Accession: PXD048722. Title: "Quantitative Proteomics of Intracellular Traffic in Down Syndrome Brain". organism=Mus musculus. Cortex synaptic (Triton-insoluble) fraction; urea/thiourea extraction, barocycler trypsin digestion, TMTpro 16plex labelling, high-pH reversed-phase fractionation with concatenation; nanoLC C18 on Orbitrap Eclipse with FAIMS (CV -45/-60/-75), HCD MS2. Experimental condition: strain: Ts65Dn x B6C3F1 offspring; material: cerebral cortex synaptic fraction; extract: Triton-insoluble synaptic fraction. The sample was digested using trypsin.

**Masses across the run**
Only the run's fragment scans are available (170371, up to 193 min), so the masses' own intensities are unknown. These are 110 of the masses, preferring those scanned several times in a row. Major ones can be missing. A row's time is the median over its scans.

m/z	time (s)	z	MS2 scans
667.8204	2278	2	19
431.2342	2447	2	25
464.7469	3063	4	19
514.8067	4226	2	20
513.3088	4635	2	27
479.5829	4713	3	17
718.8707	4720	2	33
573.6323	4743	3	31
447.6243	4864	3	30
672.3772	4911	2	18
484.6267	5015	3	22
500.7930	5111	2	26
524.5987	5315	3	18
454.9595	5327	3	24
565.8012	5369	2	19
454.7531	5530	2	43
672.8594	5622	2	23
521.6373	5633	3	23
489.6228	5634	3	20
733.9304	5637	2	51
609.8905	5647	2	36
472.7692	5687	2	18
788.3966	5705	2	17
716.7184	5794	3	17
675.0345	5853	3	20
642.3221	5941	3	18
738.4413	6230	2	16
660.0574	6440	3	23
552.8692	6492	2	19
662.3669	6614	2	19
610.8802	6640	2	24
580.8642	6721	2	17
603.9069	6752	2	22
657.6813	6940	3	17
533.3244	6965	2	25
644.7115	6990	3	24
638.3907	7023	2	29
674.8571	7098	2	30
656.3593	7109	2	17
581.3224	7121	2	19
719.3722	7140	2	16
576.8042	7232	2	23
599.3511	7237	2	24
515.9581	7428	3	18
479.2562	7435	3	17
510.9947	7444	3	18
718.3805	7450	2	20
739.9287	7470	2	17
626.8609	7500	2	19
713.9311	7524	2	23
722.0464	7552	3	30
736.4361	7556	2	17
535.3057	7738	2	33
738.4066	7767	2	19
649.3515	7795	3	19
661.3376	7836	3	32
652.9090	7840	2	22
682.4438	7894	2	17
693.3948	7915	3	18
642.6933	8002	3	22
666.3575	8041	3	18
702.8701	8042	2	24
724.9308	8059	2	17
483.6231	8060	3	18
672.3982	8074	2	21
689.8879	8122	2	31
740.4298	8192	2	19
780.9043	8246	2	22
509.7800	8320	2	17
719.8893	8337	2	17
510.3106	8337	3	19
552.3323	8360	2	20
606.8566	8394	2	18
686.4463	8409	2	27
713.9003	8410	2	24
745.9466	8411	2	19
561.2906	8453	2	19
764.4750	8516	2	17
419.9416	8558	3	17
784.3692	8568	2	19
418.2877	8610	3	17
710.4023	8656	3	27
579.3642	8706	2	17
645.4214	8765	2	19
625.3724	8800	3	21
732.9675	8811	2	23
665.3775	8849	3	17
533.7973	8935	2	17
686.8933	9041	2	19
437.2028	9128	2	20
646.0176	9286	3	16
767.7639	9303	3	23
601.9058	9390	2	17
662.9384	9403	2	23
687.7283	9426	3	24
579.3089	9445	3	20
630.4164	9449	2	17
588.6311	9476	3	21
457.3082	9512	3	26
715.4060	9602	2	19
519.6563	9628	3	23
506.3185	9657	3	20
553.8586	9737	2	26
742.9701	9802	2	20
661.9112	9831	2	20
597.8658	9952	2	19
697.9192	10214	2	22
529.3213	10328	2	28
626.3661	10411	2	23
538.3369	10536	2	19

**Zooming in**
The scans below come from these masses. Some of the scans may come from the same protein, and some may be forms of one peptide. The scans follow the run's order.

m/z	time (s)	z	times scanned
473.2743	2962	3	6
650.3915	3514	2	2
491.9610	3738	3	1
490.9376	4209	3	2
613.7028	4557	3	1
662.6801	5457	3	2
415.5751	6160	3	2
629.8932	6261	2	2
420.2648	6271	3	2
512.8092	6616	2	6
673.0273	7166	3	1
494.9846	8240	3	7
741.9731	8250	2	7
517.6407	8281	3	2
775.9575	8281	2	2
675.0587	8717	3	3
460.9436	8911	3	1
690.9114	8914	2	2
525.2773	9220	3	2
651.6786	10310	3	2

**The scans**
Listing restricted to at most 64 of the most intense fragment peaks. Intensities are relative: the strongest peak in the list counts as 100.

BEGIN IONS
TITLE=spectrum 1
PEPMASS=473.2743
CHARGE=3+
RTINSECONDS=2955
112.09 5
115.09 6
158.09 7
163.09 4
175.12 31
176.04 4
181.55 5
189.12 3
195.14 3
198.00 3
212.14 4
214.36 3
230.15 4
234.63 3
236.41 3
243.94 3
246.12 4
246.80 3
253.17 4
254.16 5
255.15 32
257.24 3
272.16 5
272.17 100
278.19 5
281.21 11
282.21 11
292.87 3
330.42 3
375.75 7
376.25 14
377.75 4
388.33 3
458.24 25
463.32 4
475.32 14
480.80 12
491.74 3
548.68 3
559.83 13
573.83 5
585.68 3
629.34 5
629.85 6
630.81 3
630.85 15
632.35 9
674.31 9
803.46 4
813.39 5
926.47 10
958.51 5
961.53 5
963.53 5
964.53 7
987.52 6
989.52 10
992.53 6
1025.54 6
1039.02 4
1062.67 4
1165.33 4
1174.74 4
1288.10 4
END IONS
Possible peptides:
#1 (tmtpro)-AVLRTDGEPR, 99%
Source protein: Cholecystokinin (Cck, P09240)
Interpreted peaks:
m/z 175.12: y1 +R
m/z 272.17: y2 +P
m/z 458.24: y4 +GE
m/z 674.31: y6 +TD
m/z 376.25: b1 +(tmtpro)-A
m/z 475.32: b2 +V
m/z 480.80: b6++
m/z 573.83: b8++ +GE
m/z 158.09: y1-NH3
m/z 254.16: y2-H2O
m/z 255.15: y2-NH3
m/z 813.39: y7-NH3
m/z 926.47: y8-NH3
m/z 1025.54: y9-NH3
m/z 112.09: imm. R-NH3

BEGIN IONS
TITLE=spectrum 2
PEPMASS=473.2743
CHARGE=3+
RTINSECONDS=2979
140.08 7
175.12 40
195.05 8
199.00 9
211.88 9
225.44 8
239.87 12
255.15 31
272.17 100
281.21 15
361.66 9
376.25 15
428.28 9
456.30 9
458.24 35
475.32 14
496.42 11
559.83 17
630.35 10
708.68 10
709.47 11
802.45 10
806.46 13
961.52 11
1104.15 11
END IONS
Same precursor as scan 1 and at about the same time. Shared peaks include scan 1's b1, b2, y1, y2 and y4.
Possible peptides:
#1 (tmtpro)-AVLRTDGEPR, 99%
Source protein: Cholecystokinin (Cck, P09240)
Interpreted peaks:
m/z 175.12: y1 +R
m/z 272.17: y2 +P
m/z 458.24: y4 +GE
m/z 376.25: b1 +(tmtpro)-A
m/z 475.32: b2 +V
m/z 255.15: y2-NH3

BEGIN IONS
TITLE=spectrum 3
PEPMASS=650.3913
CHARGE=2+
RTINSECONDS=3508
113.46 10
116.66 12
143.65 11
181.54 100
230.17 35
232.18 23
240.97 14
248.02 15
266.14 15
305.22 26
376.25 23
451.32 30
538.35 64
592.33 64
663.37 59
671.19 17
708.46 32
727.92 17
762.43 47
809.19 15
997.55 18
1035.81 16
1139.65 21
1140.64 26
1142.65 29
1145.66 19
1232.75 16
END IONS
Possible peptides:
#1 (tmtpro)-ATDAVSK(tmtpro), 80%
#2 something else, 20%
Source protein: Sorting nexin-1 (Snx1, Q9WV80), if the peptide is right
Interpreted peaks:
m/z 451.32: y1 +K(tmtpro)
m/z 538.35: y2 +S
m/z 708.46: y4 +AV
m/z 376.25: b1 +(tmtpro)-A
m/z 592.33: b3 +TD
m/z 663.37: b4 +A
m/z 762.43: b5 +V
m/z 305.22: intact tag

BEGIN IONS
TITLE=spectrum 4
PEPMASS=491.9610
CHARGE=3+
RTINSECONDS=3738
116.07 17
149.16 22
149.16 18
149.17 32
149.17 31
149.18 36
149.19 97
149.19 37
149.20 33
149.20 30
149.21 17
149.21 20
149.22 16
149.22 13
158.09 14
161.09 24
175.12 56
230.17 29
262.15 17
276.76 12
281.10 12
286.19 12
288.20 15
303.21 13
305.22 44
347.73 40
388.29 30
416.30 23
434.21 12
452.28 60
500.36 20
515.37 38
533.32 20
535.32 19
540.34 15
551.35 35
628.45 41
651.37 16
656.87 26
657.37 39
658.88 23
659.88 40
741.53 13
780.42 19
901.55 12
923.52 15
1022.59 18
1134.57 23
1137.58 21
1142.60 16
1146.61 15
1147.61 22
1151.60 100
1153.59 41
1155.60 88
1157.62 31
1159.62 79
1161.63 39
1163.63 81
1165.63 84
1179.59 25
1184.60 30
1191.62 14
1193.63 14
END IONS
Possible peptides:
#1 (tmtpro)-FVNDK(tmtpro)SR, 90%
Source protein: DnaJ homolog subfamily C member 11 (Dnajc11, Q5U458)
Interpreted peaks:
m/z 175.12: y1 +R
m/z 262.15: y2 +S
m/z 347.73: y3++ +K(tmtpro)
m/z 923.52: y5 +ND
m/z 1022.59: y6 +V
m/z 452.28: b1 +(tmtpro)-F
m/z 551.35: b2 +V
m/z 780.42: b4 +ND
m/z 158.09: y1-NH3
m/z 305.22: intact tag

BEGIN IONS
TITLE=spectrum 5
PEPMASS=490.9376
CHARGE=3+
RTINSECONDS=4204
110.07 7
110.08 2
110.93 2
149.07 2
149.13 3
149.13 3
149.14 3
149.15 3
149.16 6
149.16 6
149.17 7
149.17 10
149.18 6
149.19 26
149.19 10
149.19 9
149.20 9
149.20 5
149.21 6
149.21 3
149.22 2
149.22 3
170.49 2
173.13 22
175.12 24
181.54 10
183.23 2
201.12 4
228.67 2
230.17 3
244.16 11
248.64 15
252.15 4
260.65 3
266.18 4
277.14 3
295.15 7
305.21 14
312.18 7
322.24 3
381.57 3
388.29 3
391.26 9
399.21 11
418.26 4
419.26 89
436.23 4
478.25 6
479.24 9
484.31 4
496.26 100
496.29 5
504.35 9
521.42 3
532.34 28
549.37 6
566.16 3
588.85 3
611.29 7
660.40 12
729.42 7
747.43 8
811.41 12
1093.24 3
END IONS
Possible peptides:
#1 (tmtpro)-NLQSLDPSHR, 99%
Source protein: Cholecystokinin (Cck, P09240)
Interpreted peaks:
m/z 175.12: y1 +R
m/z 312.18: y2 +H
m/z 399.21: y3 +S
m/z 496.26: y4 +P
m/z 248.64: y4++
m/z 611.29: y5 +D
m/z 811.41: y7 +SL
m/z 419.26: b1 +(tmtpro)-N
m/z 532.34: b2 +L
m/z 660.40: b3 +Q
m/z 747.43: b4 +S
m/z 295.15: y2-NH3
m/z 478.25: y4-H2O
m/z 479.24: y4-NH3
m/z 729.42: b4-H2O
m/z 391.26: a1
m/z 504.35: a2
m/z 173.13: internal SL-CO
m/z 201.12: internal SL
m/z 110.07: imm. H
m/z 305.21: intact tag

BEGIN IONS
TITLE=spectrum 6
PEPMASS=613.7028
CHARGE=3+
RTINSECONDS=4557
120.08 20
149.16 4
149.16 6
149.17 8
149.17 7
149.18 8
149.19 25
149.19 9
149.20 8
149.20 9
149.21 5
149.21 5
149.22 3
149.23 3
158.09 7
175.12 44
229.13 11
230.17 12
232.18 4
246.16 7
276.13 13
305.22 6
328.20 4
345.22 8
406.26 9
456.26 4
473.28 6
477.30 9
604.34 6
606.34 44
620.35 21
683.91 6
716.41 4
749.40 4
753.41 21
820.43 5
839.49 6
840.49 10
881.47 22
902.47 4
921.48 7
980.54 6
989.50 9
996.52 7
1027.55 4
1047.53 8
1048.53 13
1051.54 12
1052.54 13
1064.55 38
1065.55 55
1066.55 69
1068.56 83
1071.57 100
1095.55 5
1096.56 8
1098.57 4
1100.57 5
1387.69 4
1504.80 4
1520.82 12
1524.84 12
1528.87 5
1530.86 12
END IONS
Possible peptides:
#1 (tmtpro)-LK(tmtpro)SGETAANIAR, 90%
Source protein: Adhesion G protein-coupled receptor L3 (Adgrl3, Q80TS3)
Interpreted peaks:
m/z 175.12: y1 +R
m/z 246.16: y2 +A
m/z 473.28: y4 +NI
m/z 716.41: y7 +TAA
m/z 902.47: y9 +GE
m/z 989.50: y10 +S
m/z 683.91: b8++
m/z 158.09: y1-NH3
m/z 229.13: y2-NH3
m/z 456.26: y4-NH3
m/z 305.22: intact tag
Probable second peptide in the scan: (tmtpro)-TAEFQVAR/2 at m/z 613.35, with y3 345.22, b2 477.30, b3 606.34, y5 620.35, y6 749.40, b4 753.41, y7 820.43, b5 881.47, b6 980.54

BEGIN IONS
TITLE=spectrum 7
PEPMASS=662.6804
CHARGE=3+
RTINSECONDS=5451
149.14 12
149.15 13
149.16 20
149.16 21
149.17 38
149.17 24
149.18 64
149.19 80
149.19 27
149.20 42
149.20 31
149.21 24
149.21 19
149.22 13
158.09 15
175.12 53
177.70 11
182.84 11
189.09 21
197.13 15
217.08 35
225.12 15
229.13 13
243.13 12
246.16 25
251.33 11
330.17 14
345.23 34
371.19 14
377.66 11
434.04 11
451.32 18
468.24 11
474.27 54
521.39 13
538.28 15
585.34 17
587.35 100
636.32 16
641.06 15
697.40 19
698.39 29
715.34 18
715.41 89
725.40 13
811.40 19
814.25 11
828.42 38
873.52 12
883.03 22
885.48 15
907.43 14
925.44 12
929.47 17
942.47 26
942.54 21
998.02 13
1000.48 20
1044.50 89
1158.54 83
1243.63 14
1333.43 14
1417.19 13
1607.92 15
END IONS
Possible peptides:
#1 TDIVRENTDNIQLEVAR, 99%
Source protein: Adhesion G protein-coupled receptor L3 (Adgrl3, Q80TS3)
Interpreted peaks:
m/z 175.12: y1 +R
m/z 246.16: y2 +A
m/z 345.23: y3 +V
m/z 474.27: y4 +E
m/z 587.35: y5 +L
m/z 715.41: y6 +Q
m/z 942.54: y8 +NI
m/z 885.48: y15++
m/z 217.08: b2 +TD
m/z 330.17: b3 +I
m/z 585.34: b5 +VR
m/z 828.42: b7 +EN
m/z 929.47: b8 +T
m/z 1044.50: b9 +D
m/z 1158.54: b10 +N
m/z 636.32: b11++ +I
m/z 158.09: y1-NH3
m/z 229.13: y2-NH3
m/z 697.40: y6-H2O
m/z 698.39: y6-NH3
m/z 811.40: b7-NH3
m/z 189.09: a2
m/z 225.12: internal LE-H2O
m/z 243.13: internal LE
m/z 371.19: internal QLE

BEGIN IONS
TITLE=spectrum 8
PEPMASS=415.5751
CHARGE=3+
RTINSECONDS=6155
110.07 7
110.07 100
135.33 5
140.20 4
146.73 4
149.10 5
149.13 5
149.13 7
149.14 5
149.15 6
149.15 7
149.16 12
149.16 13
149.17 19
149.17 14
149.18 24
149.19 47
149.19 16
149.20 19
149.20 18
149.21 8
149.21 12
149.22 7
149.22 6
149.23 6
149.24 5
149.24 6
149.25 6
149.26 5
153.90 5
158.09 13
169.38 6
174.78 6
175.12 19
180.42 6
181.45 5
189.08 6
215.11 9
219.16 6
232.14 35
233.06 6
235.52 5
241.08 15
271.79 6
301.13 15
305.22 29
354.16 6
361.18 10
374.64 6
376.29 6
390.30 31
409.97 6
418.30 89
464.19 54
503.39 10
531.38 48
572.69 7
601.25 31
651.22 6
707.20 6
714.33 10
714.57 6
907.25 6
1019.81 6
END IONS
Possible peptides:
#1 (tmtpro)-LLLHCEGR, 99%
Source protein: Cell adhesion molecule 3 (Cadm3, Q99N28)
Interpreted peaks:
m/z 175.12: y1 +R
m/z 232.14: y2 +G
m/z 361.18: y3 +E
m/z 464.19: y4 +C
m/z 601.25: y5 +H
m/z 301.13: y5++
m/z 714.33: y6 +L
m/z 418.30: b1 +(tmtpro)-L
m/z 531.38: b2 +L
m/z 158.09: y1-NH3
m/z 215.11: y2-NH3
m/z 390.30: a1
m/z 503.39: a2
m/z 233.06: internal CE
m/z 241.08: internal HC
m/z 354.16: internal LHC
m/z 110.07: imm. H
m/z 305.22: intact tag

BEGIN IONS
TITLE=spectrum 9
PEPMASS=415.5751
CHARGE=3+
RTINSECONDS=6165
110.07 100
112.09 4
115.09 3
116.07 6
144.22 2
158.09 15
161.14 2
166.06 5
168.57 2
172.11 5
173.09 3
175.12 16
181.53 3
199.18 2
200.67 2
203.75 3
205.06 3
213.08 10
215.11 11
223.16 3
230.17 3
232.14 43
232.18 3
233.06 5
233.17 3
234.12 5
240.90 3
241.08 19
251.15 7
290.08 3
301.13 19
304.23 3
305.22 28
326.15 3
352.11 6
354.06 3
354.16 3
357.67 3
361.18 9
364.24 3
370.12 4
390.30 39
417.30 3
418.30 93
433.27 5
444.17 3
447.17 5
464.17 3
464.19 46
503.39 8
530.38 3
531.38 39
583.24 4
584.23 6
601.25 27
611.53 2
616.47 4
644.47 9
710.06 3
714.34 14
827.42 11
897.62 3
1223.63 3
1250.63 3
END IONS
Same precursor as scan 8 and at about the same time. The peaks in common include that scan's b2, y1, y2, y3, y4, y5, y5++ and y6.
Possible peptides:
#1 (tmtpro)-LLLHCEGR, 99%
Source protein: Cell adhesion molecule 3 (Cadm3, Q99N28)
Interpreted peaks:
m/z 175.12: y1 +R
m/z 232.14: y2 +G
m/z 361.18: y3 +E
m/z 464.19: y4 +C
m/z 601.25: y5 +H
m/z 301.13: y5++
m/z 714.34: y6 +L
m/z 357.67: y6++
m/z 827.42: y7 +L
m/z 418.30: b1 +(tmtpro)-L
m/z 531.38: b2 +L
m/z 644.47: b3 +L
m/z 158.09: y1-NH3
m/z 215.11: y2-NH3
m/z 447.17: y4-NH3
m/z 583.24: y5-H2O
m/z 584.23: y5-NH3
m/z 390.30: a1
m/z 503.39: a2
m/z 616.47: a3
m/z 205.06: internal CE-CO
m/z 213.08: internal HC-CO
m/z 223.16: internal LH-CO
m/z 233.06: internal CE
m/z 241.08: internal HC
m/z 251.15: internal LH
m/z 290.08: internal CEG
m/z 352.11: internal HCE-H2O
m/z 354.16: internal LHC
m/z 364.24: internal LLH
m/z 370.12: internal HCE
m/z 110.07: imm. H
m/z 112.09: imm. R-NH3
m/z 305.22: intact tag

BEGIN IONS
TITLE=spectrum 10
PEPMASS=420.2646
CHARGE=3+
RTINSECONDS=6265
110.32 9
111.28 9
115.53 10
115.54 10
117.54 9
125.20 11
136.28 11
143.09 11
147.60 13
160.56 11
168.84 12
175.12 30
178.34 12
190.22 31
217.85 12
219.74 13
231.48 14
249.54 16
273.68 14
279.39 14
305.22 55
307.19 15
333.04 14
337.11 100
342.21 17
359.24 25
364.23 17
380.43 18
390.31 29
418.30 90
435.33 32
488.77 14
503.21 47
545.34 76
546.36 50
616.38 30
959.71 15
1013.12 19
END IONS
Possible peptides:
#1 (tmtpro)-LQPASVALR, 99%
Source protein: IQ motif and SEC7 domain-containing protein 2 (Iqsec2, Q5DU25)
Interpreted peaks:
m/z 175.12: y1 +R
m/z 359.24: y3 +AL
m/z 545.34: y5 +SV
m/z 616.38: y6 +A
m/z 418.30: b1 +(tmtpro)-L
m/z 546.36: b2 +Q
m/z 342.21: y3-NH3
m/z 390.31: a1
m/z 305.22: intact tag

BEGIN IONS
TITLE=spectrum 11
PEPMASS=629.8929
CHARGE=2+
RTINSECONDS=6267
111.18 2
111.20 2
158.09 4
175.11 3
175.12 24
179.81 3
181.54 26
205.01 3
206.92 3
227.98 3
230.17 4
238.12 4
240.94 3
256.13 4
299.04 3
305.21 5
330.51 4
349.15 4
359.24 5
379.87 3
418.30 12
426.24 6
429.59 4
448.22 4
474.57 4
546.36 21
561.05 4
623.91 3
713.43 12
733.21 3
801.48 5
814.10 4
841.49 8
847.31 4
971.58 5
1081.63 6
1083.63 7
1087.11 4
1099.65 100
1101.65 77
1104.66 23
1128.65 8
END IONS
Same neutral mass as scan 10, in a different charge state and at about the same time. Shared peaks include that scan's b1, b2, y1 and y3.
Possible peptides:
#1 (tmtpro)-LQPASVALR, 99%
Source protein: IQ motif and SEC7 domain-containing protein 2 (Iqsec2, Q5DU25)
Interpreted peaks:
m/z 175.12: y1 +R
m/z 359.24: y3 +AL
m/z 713.43: y7
m/z 841.49: y8 +Q
m/z 418.30: b1 +(tmtpro)-L
m/z 546.36: b2 +Q
m/z 801.48: b5 +PAS
m/z 971.58: b7 +VA
m/z 158.09: y1-NH3
m/z 238.12: internal PAS-H2O
m/z 256.13: internal PAS
m/z 426.24: internal PASVA
m/z 305.21: intact tag

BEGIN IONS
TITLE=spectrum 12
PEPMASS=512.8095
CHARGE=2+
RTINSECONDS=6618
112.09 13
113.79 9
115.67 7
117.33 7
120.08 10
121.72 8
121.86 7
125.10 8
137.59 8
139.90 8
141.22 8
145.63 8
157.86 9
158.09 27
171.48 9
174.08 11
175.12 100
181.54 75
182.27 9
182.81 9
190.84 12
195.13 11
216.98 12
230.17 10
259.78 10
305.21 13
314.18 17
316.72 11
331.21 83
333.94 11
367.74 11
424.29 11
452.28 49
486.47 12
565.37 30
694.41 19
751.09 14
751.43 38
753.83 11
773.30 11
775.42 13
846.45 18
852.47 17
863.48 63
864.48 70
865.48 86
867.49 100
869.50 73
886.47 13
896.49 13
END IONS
Possible peptides: no reliable match

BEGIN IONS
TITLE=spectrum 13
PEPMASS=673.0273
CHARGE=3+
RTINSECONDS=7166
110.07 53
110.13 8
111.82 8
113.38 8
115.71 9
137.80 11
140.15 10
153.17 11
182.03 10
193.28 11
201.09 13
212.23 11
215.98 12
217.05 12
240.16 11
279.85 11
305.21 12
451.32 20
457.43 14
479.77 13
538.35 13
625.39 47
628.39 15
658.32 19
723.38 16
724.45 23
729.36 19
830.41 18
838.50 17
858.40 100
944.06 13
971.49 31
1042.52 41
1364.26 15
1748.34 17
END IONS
Possible peptides:
#1 (tmtpro)-SYCAEIAHNVSSK(tmtpro), 99%
Source protein: Large ribosomal subunit protein eL32 (Rpl32, P62911)
Interpreted peaks:
m/z 451.32: y1 +K(tmtpro)
m/z 538.35: y2 +S
m/z 625.39: y3 +S
m/z 724.45: y4 +V
m/z 838.50: y5 +N
m/z 658.32: b3 +(tmtpro)-SYC
m/z 729.36: b4 +A
m/z 858.40: b5 +E
m/z 971.49: b6 +I
m/z 1042.52: b7 +A
m/z 479.77: y6-NH3++
m/z 723.38: y11-NH3++
m/z 830.41: a5
m/z 201.09: internal AE
m/z 110.07: imm. H
m/z 305.21: intact tag

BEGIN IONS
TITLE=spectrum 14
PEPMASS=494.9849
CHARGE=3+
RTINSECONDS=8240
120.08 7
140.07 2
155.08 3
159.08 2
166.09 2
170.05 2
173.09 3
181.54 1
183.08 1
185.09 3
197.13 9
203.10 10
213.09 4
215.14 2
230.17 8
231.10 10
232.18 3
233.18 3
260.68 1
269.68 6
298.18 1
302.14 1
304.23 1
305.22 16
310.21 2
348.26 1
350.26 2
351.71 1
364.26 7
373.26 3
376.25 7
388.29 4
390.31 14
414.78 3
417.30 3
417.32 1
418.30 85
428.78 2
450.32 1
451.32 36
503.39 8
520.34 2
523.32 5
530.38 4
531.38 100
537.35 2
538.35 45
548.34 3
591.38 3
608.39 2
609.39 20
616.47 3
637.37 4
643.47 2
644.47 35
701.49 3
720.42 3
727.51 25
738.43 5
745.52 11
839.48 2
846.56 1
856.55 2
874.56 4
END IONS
Possible peptides:
#1 (tmtpro)-LILTEASK(tmtpro), 99%
Source protein: DnaJ homolog subfamily C member 11 (Dnajc11, Q5U458)
Interpreted peaks:
m/z 451.32: y1 +K(tmtpro)
m/z 538.35: y2 +S
m/z 269.68: y2++
m/z 609.39: y3 +A
m/z 738.43: y4 +E
m/z 839.48: y5 +T
m/z 418.30: b1 +(tmtpro)-L
m/z 531.38: b2 +I
m/z 644.47: b3 +L
m/z 745.52: b4 +T
m/z 874.56: b5 +E
m/z 520.34: y2-H2O
m/z 260.68: y2-H2O++
m/z 591.38: y3-H2O
m/z 720.42: y4-H2O
m/z 727.51: b4-H2O
m/z 856.55: b5-H2O
m/z 390.31: a1
m/z 503.39: a2
m/z 616.47: a3
m/z 846.56: a5
m/z 159.08: internal AS
m/z 197.13: internal LT-H2O
m/z 203.10: internal TE-CO
m/z 213.09: internal TE-H2O
m/z 215.14: internal LT
m/z 231.10: internal TE
m/z 302.14: internal TEA
m/z 305.22: intact tag

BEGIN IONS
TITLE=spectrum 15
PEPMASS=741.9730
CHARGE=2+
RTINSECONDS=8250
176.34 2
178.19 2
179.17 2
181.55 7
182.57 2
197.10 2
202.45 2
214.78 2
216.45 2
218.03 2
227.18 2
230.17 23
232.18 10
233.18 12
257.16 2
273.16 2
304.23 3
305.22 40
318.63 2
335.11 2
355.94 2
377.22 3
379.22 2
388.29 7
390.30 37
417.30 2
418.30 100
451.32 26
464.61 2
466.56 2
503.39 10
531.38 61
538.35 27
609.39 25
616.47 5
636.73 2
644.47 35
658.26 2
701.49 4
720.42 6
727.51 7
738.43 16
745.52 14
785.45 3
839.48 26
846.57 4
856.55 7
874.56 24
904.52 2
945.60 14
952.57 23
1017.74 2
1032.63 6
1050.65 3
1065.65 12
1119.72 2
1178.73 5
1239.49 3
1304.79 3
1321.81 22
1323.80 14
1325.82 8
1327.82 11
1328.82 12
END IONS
The same neutral mass as scan 14, in a different charge state and at about the same time. The peaks in common include that scan's b3, b4, b5, y1, y2, y3, y4 and y5.
Possible peptides:
#1 (tmtpro)-LILTEASK(tmtpro), 99%
Source protein: DnaJ homolog subfamily C member 11 (Dnajc11, Q5U458)
Interpreted peaks:
m/z 451.32: y1 +K(tmtpro)
m/z 538.35: y2 +S
m/z 609.39: y3 +A
m/z 738.43: y4 +E
m/z 839.48: y5 +T
m/z 952.57: y6 +L
m/z 1065.65: y7 +I
m/z 418.30: b1 +(tmtpro)-L
m/z 531.38: b2 +I
m/z 644.47: b3 +L
m/z 745.52: b4 +T
m/z 874.56: b5 +E
m/z 945.60: b6 +A
m/z 1032.63: b7 +S
m/z 720.42: y4-H2O
m/z 727.51: b4-H2O
m/z 856.55: b5-H2O
m/z 390.30: a1
m/z 503.39: a2
m/z 616.47: a3
m/z 846.57: a5
m/z 227.18: internal IL
m/z 305.22: intact tag

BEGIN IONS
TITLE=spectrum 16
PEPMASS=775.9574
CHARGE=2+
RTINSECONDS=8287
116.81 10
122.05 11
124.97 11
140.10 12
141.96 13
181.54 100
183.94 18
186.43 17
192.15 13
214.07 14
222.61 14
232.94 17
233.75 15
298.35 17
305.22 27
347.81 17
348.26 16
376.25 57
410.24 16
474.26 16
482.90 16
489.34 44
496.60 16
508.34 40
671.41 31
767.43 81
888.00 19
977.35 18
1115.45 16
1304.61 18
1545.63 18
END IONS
Possible peptides:
#1 (tmtpro)-AIYDIYGK(tmtpro), 99%
Source protein: DnaJ homolog subfamily C member 11 (Dnajc11, Q5U458)
Interpreted peaks:
m/z 508.34: y2 +GK(tmtpro)
m/z 671.41: y3 +Y
m/z 376.25: b1 +(tmtpro)-A
m/z 489.34: b2 +I
m/z 767.43: b4 +YD
m/z 348.26: a1
m/z 305.22: intact tag

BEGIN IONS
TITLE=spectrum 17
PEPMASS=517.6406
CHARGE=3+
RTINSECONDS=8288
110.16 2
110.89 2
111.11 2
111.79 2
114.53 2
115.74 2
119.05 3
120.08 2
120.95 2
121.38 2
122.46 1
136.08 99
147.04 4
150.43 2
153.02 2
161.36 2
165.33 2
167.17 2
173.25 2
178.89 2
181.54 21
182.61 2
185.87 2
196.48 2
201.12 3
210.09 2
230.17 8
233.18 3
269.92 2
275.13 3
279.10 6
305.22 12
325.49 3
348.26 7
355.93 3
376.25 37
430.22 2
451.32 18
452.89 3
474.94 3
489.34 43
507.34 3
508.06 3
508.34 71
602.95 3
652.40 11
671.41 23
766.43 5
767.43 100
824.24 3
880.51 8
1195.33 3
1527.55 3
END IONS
Same neutral mass as scan 16, at another charge and at about the same time. Shared peaks include scan 16's b1, b2, b4, y2 and y3.
Possible peptides:
#1 (tmtpro)-AIYDIYGK(tmtpro), 99%
Source protein: DnaJ homolog subfamily C member 11 (Dnajc11, Q5U458)
Interpreted peaks:
m/z 451.32: y1 +K(tmtpro)
m/z 508.34: y2 +G
m/z 671.41: y3 +Y
m/z 376.25: b1 +(tmtpro)-A
m/z 489.34: b2 +I
m/z 652.40: b3 +Y
m/z 767.43: b4 +D
m/z 880.51: b5 +I
m/z 348.26: a1
m/z 279.10: internal YD
m/z 136.08: imm. Y
m/z 305.22: intact tag

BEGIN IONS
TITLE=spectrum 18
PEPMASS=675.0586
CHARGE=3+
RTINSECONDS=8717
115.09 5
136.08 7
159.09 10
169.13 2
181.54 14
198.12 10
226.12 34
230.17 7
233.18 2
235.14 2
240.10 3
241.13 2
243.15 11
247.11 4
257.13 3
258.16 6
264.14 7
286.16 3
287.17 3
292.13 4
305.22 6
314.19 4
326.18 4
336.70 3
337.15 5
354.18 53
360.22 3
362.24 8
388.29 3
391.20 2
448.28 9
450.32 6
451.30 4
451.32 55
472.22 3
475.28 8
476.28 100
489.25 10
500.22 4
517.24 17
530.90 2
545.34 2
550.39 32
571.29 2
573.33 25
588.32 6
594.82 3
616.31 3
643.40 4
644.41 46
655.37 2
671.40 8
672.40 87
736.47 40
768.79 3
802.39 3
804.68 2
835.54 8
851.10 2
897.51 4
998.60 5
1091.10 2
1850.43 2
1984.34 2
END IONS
Possible peptides:
#1 (tmtpro)-GNPVPQQYVWVK(tmtpro), 99%
Source protein: Cell adhesion molecule 3 (Cadm3, Q99N28)
Interpreted peaks:
m/z 451.32: y1 +K(tmtpro)
m/z 550.39: y2 +V
m/z 736.47: y3 +W
m/z 835.54: y4 +V
m/z 998.60: y5 +Y
m/z 362.24: b1 +(tmtpro)-G
m/z 476.28: b2 +N
m/z 573.33: b3 +P
m/z 672.40: b4 +V
m/z 897.51: b6 +PQ
m/z 360.22: y3-NH3++
m/z 655.37: b4-NH3
m/z 448.28: a2
m/z 545.34: a3
m/z 644.41: a4
m/z 198.12: internal PQ-CO
m/z 226.12: internal PQ
m/z 257.13: internal QQ
m/z 258.16: internal VW-CO
m/z 264.14: internal QY-CO
m/z 286.16: internal VW
m/z 292.13: internal QY
m/z 354.18: internal PQQ
m/z 391.20: internal QYV
m/z 517.24: internal PQQY
m/z 616.31: internal PQQYV
m/z 802.39: internal PQQYVW
m/z 136.08: imm. Y
m/z 159.09: imm. W
m/z 305.22: intact tag

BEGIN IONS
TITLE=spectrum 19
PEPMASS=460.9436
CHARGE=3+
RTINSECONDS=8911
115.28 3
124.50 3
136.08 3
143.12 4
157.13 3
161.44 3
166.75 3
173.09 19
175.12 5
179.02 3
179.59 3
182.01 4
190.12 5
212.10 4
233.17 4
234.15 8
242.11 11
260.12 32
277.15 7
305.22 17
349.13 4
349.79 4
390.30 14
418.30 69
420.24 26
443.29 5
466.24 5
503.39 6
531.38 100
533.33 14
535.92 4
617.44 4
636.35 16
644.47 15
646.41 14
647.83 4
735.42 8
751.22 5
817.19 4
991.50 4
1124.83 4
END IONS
Possible peptides:
#1 (tmtpro)-DLLVGIYQR, 99%
Source protein: IQ motif and SEC7 domain-containing protein 2 (Iqsec2, Q5DU25)
Interpreted peaks:
m/z 175.12: y1 +R
m/z 466.24: y3 +YQ
m/z 636.35: y5 +GI
m/z 735.42: y6 +V
m/z 420.24: b1 +(tmtpro)-D
m/z 533.33: b2 +L
m/z 646.41: b3 +L
m/z 136.08: imm. Y
m/z 305.22: intact tag

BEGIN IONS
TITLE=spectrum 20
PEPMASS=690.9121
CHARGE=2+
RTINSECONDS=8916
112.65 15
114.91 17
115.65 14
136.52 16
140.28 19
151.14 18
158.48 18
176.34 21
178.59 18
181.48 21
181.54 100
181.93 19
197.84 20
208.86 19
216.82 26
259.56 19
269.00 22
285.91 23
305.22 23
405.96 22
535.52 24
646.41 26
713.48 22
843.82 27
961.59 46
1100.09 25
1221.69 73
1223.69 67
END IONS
Possible peptides:
#1 (tmtpro)-DLLVGIYQR, 90%
Source protein: IQ motif and SEC7 domain-containing protein 2 (Iqsec2, Q5DU25)
Interpreted peaks:
m/z 961.59: y8
m/z 646.41: b3 +(tmtpro)-DLL
m/z 305.22: intact tag

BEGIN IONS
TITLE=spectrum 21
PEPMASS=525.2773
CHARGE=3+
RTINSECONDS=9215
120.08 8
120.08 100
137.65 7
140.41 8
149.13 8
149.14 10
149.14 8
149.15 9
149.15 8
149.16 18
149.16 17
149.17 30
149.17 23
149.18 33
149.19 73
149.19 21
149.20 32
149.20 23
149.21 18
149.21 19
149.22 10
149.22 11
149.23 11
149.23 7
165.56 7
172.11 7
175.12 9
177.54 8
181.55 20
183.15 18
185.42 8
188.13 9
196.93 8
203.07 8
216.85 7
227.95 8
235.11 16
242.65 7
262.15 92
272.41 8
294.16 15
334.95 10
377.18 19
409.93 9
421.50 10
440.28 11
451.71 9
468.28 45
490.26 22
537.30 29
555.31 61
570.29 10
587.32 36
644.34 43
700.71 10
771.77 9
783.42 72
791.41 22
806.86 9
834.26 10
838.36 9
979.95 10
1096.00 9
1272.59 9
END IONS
Possible peptides:
#1 (tmtpro)-YSLDFGPLDSR, 99%
Source protein: Adhesion G protein-coupled receptor L3 (Adgrl3, Q80TS3)
Interpreted peaks:
m/z 175.12: y1 +R
m/z 262.15: y2 +S
m/z 377.18: y3 +D
m/z 490.26: y4 +L
m/z 587.32: y5 +P
m/z 294.16: y5++
m/z 644.34: y6 +G
m/z 791.41: y7 +F
m/z 468.28: b1 +(tmtpro)-Y
m/z 555.31: b2 +S
m/z 783.42: b4 +LD
m/z 570.29: y5-NH3
m/z 537.30: b2-H2O
m/z 440.28: a1
m/z 203.07: internal DS
m/z 120.08: imm. F

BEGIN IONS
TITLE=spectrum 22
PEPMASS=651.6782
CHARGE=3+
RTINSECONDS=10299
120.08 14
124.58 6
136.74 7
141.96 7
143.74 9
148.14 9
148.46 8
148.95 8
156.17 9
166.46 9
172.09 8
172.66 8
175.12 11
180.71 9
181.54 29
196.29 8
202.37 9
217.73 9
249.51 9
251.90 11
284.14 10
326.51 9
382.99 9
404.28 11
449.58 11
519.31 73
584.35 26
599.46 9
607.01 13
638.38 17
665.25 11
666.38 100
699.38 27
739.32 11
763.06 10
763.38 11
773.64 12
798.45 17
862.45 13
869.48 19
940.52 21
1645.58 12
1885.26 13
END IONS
Possible peptides: unknown

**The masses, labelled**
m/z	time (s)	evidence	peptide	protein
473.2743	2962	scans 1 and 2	(tmtpro)-AVLRTDGEPR	Cck
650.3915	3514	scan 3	(tmtpro)-ATDAVSK(tmtpro) (uncertain)	Snx1, if the peptide is right
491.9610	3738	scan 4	(tmtpro)-FVNDK(tmtpro)SR	Dnajc11
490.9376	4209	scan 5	(tmtpro)-NLQSLDPSHR	Cck
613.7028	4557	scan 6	(tmtpro)-LK(tmtpro)SGETAANIAR	Adgrl3
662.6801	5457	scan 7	TDIVRENTDNIQLEVAR	Adgrl3
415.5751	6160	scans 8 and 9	(tmtpro)-LLLHCEGR	Cadm3
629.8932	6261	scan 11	(tmtpro)-LQPASVALR	Iqsec2
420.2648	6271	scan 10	(tmtpro)-LQPASVALR	Iqsec2
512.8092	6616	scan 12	unlabelled	-
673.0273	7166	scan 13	(tmtpro)-SYCAEIAHNVSSK(tmtpro)	Rpl32
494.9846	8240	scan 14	(tmtpro)-LILTEASK(tmtpro)	Dnajc11
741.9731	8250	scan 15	(tmtpro)-LILTEASK(tmtpro)	Dnajc11
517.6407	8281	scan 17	(tmtpro)-AIYDIYGK(tmtpro)	Dnajc11
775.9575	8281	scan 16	(tmtpro)-AIYDIYGK(tmtpro)	Dnajc11
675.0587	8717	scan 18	(tmtpro)-GNPVPQQYVWVK(tmtpro)	Cadm3
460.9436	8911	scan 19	(tmtpro)-DLLVGIYQR	Iqsec2
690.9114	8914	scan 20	(tmtpro)-DLLVGIYQR	Iqsec2
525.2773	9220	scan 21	(tmtpro)-YSLDFGPLDSR	Adgrl3
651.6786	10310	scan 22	unlabelled	-

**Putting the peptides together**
- Scans 1, 2 and 5: 2 peptides of Cholecystokinin (Cck, P09240). These scans cover residues 46-55 and 82-91 of its 115 residues.
- Scans 4, 14, 15, 16 and 17: 3 peptides of DnaJ homolog subfamily C member 11 (Dnajc11, Q5U458). These scans cover residues 76-83, 472-478 and 501-508 of its 559 residues.
- Scans 6, 7 and 21: 3 peptides of Adhesion G protein-coupled receptor L3 (Adgrl3, Q80TS3). These scans cover residues 455-465, 630-641 and 755-771 of its 1537 residues.
- Scans 8, 9 and 18: 2 peptides of Cell adhesion molecule 3 (Cadm3, Q99N28). These scans cover residues 248-267 of its 396 residues.
- Scans 10, 11, 19 and 20: 2 peptides of IQ motif and SEC7 domain-containing protein 2 (Iqsec2, Q5DU25). These scans cover residues 288-296 and 917-925 of its 1478 residues.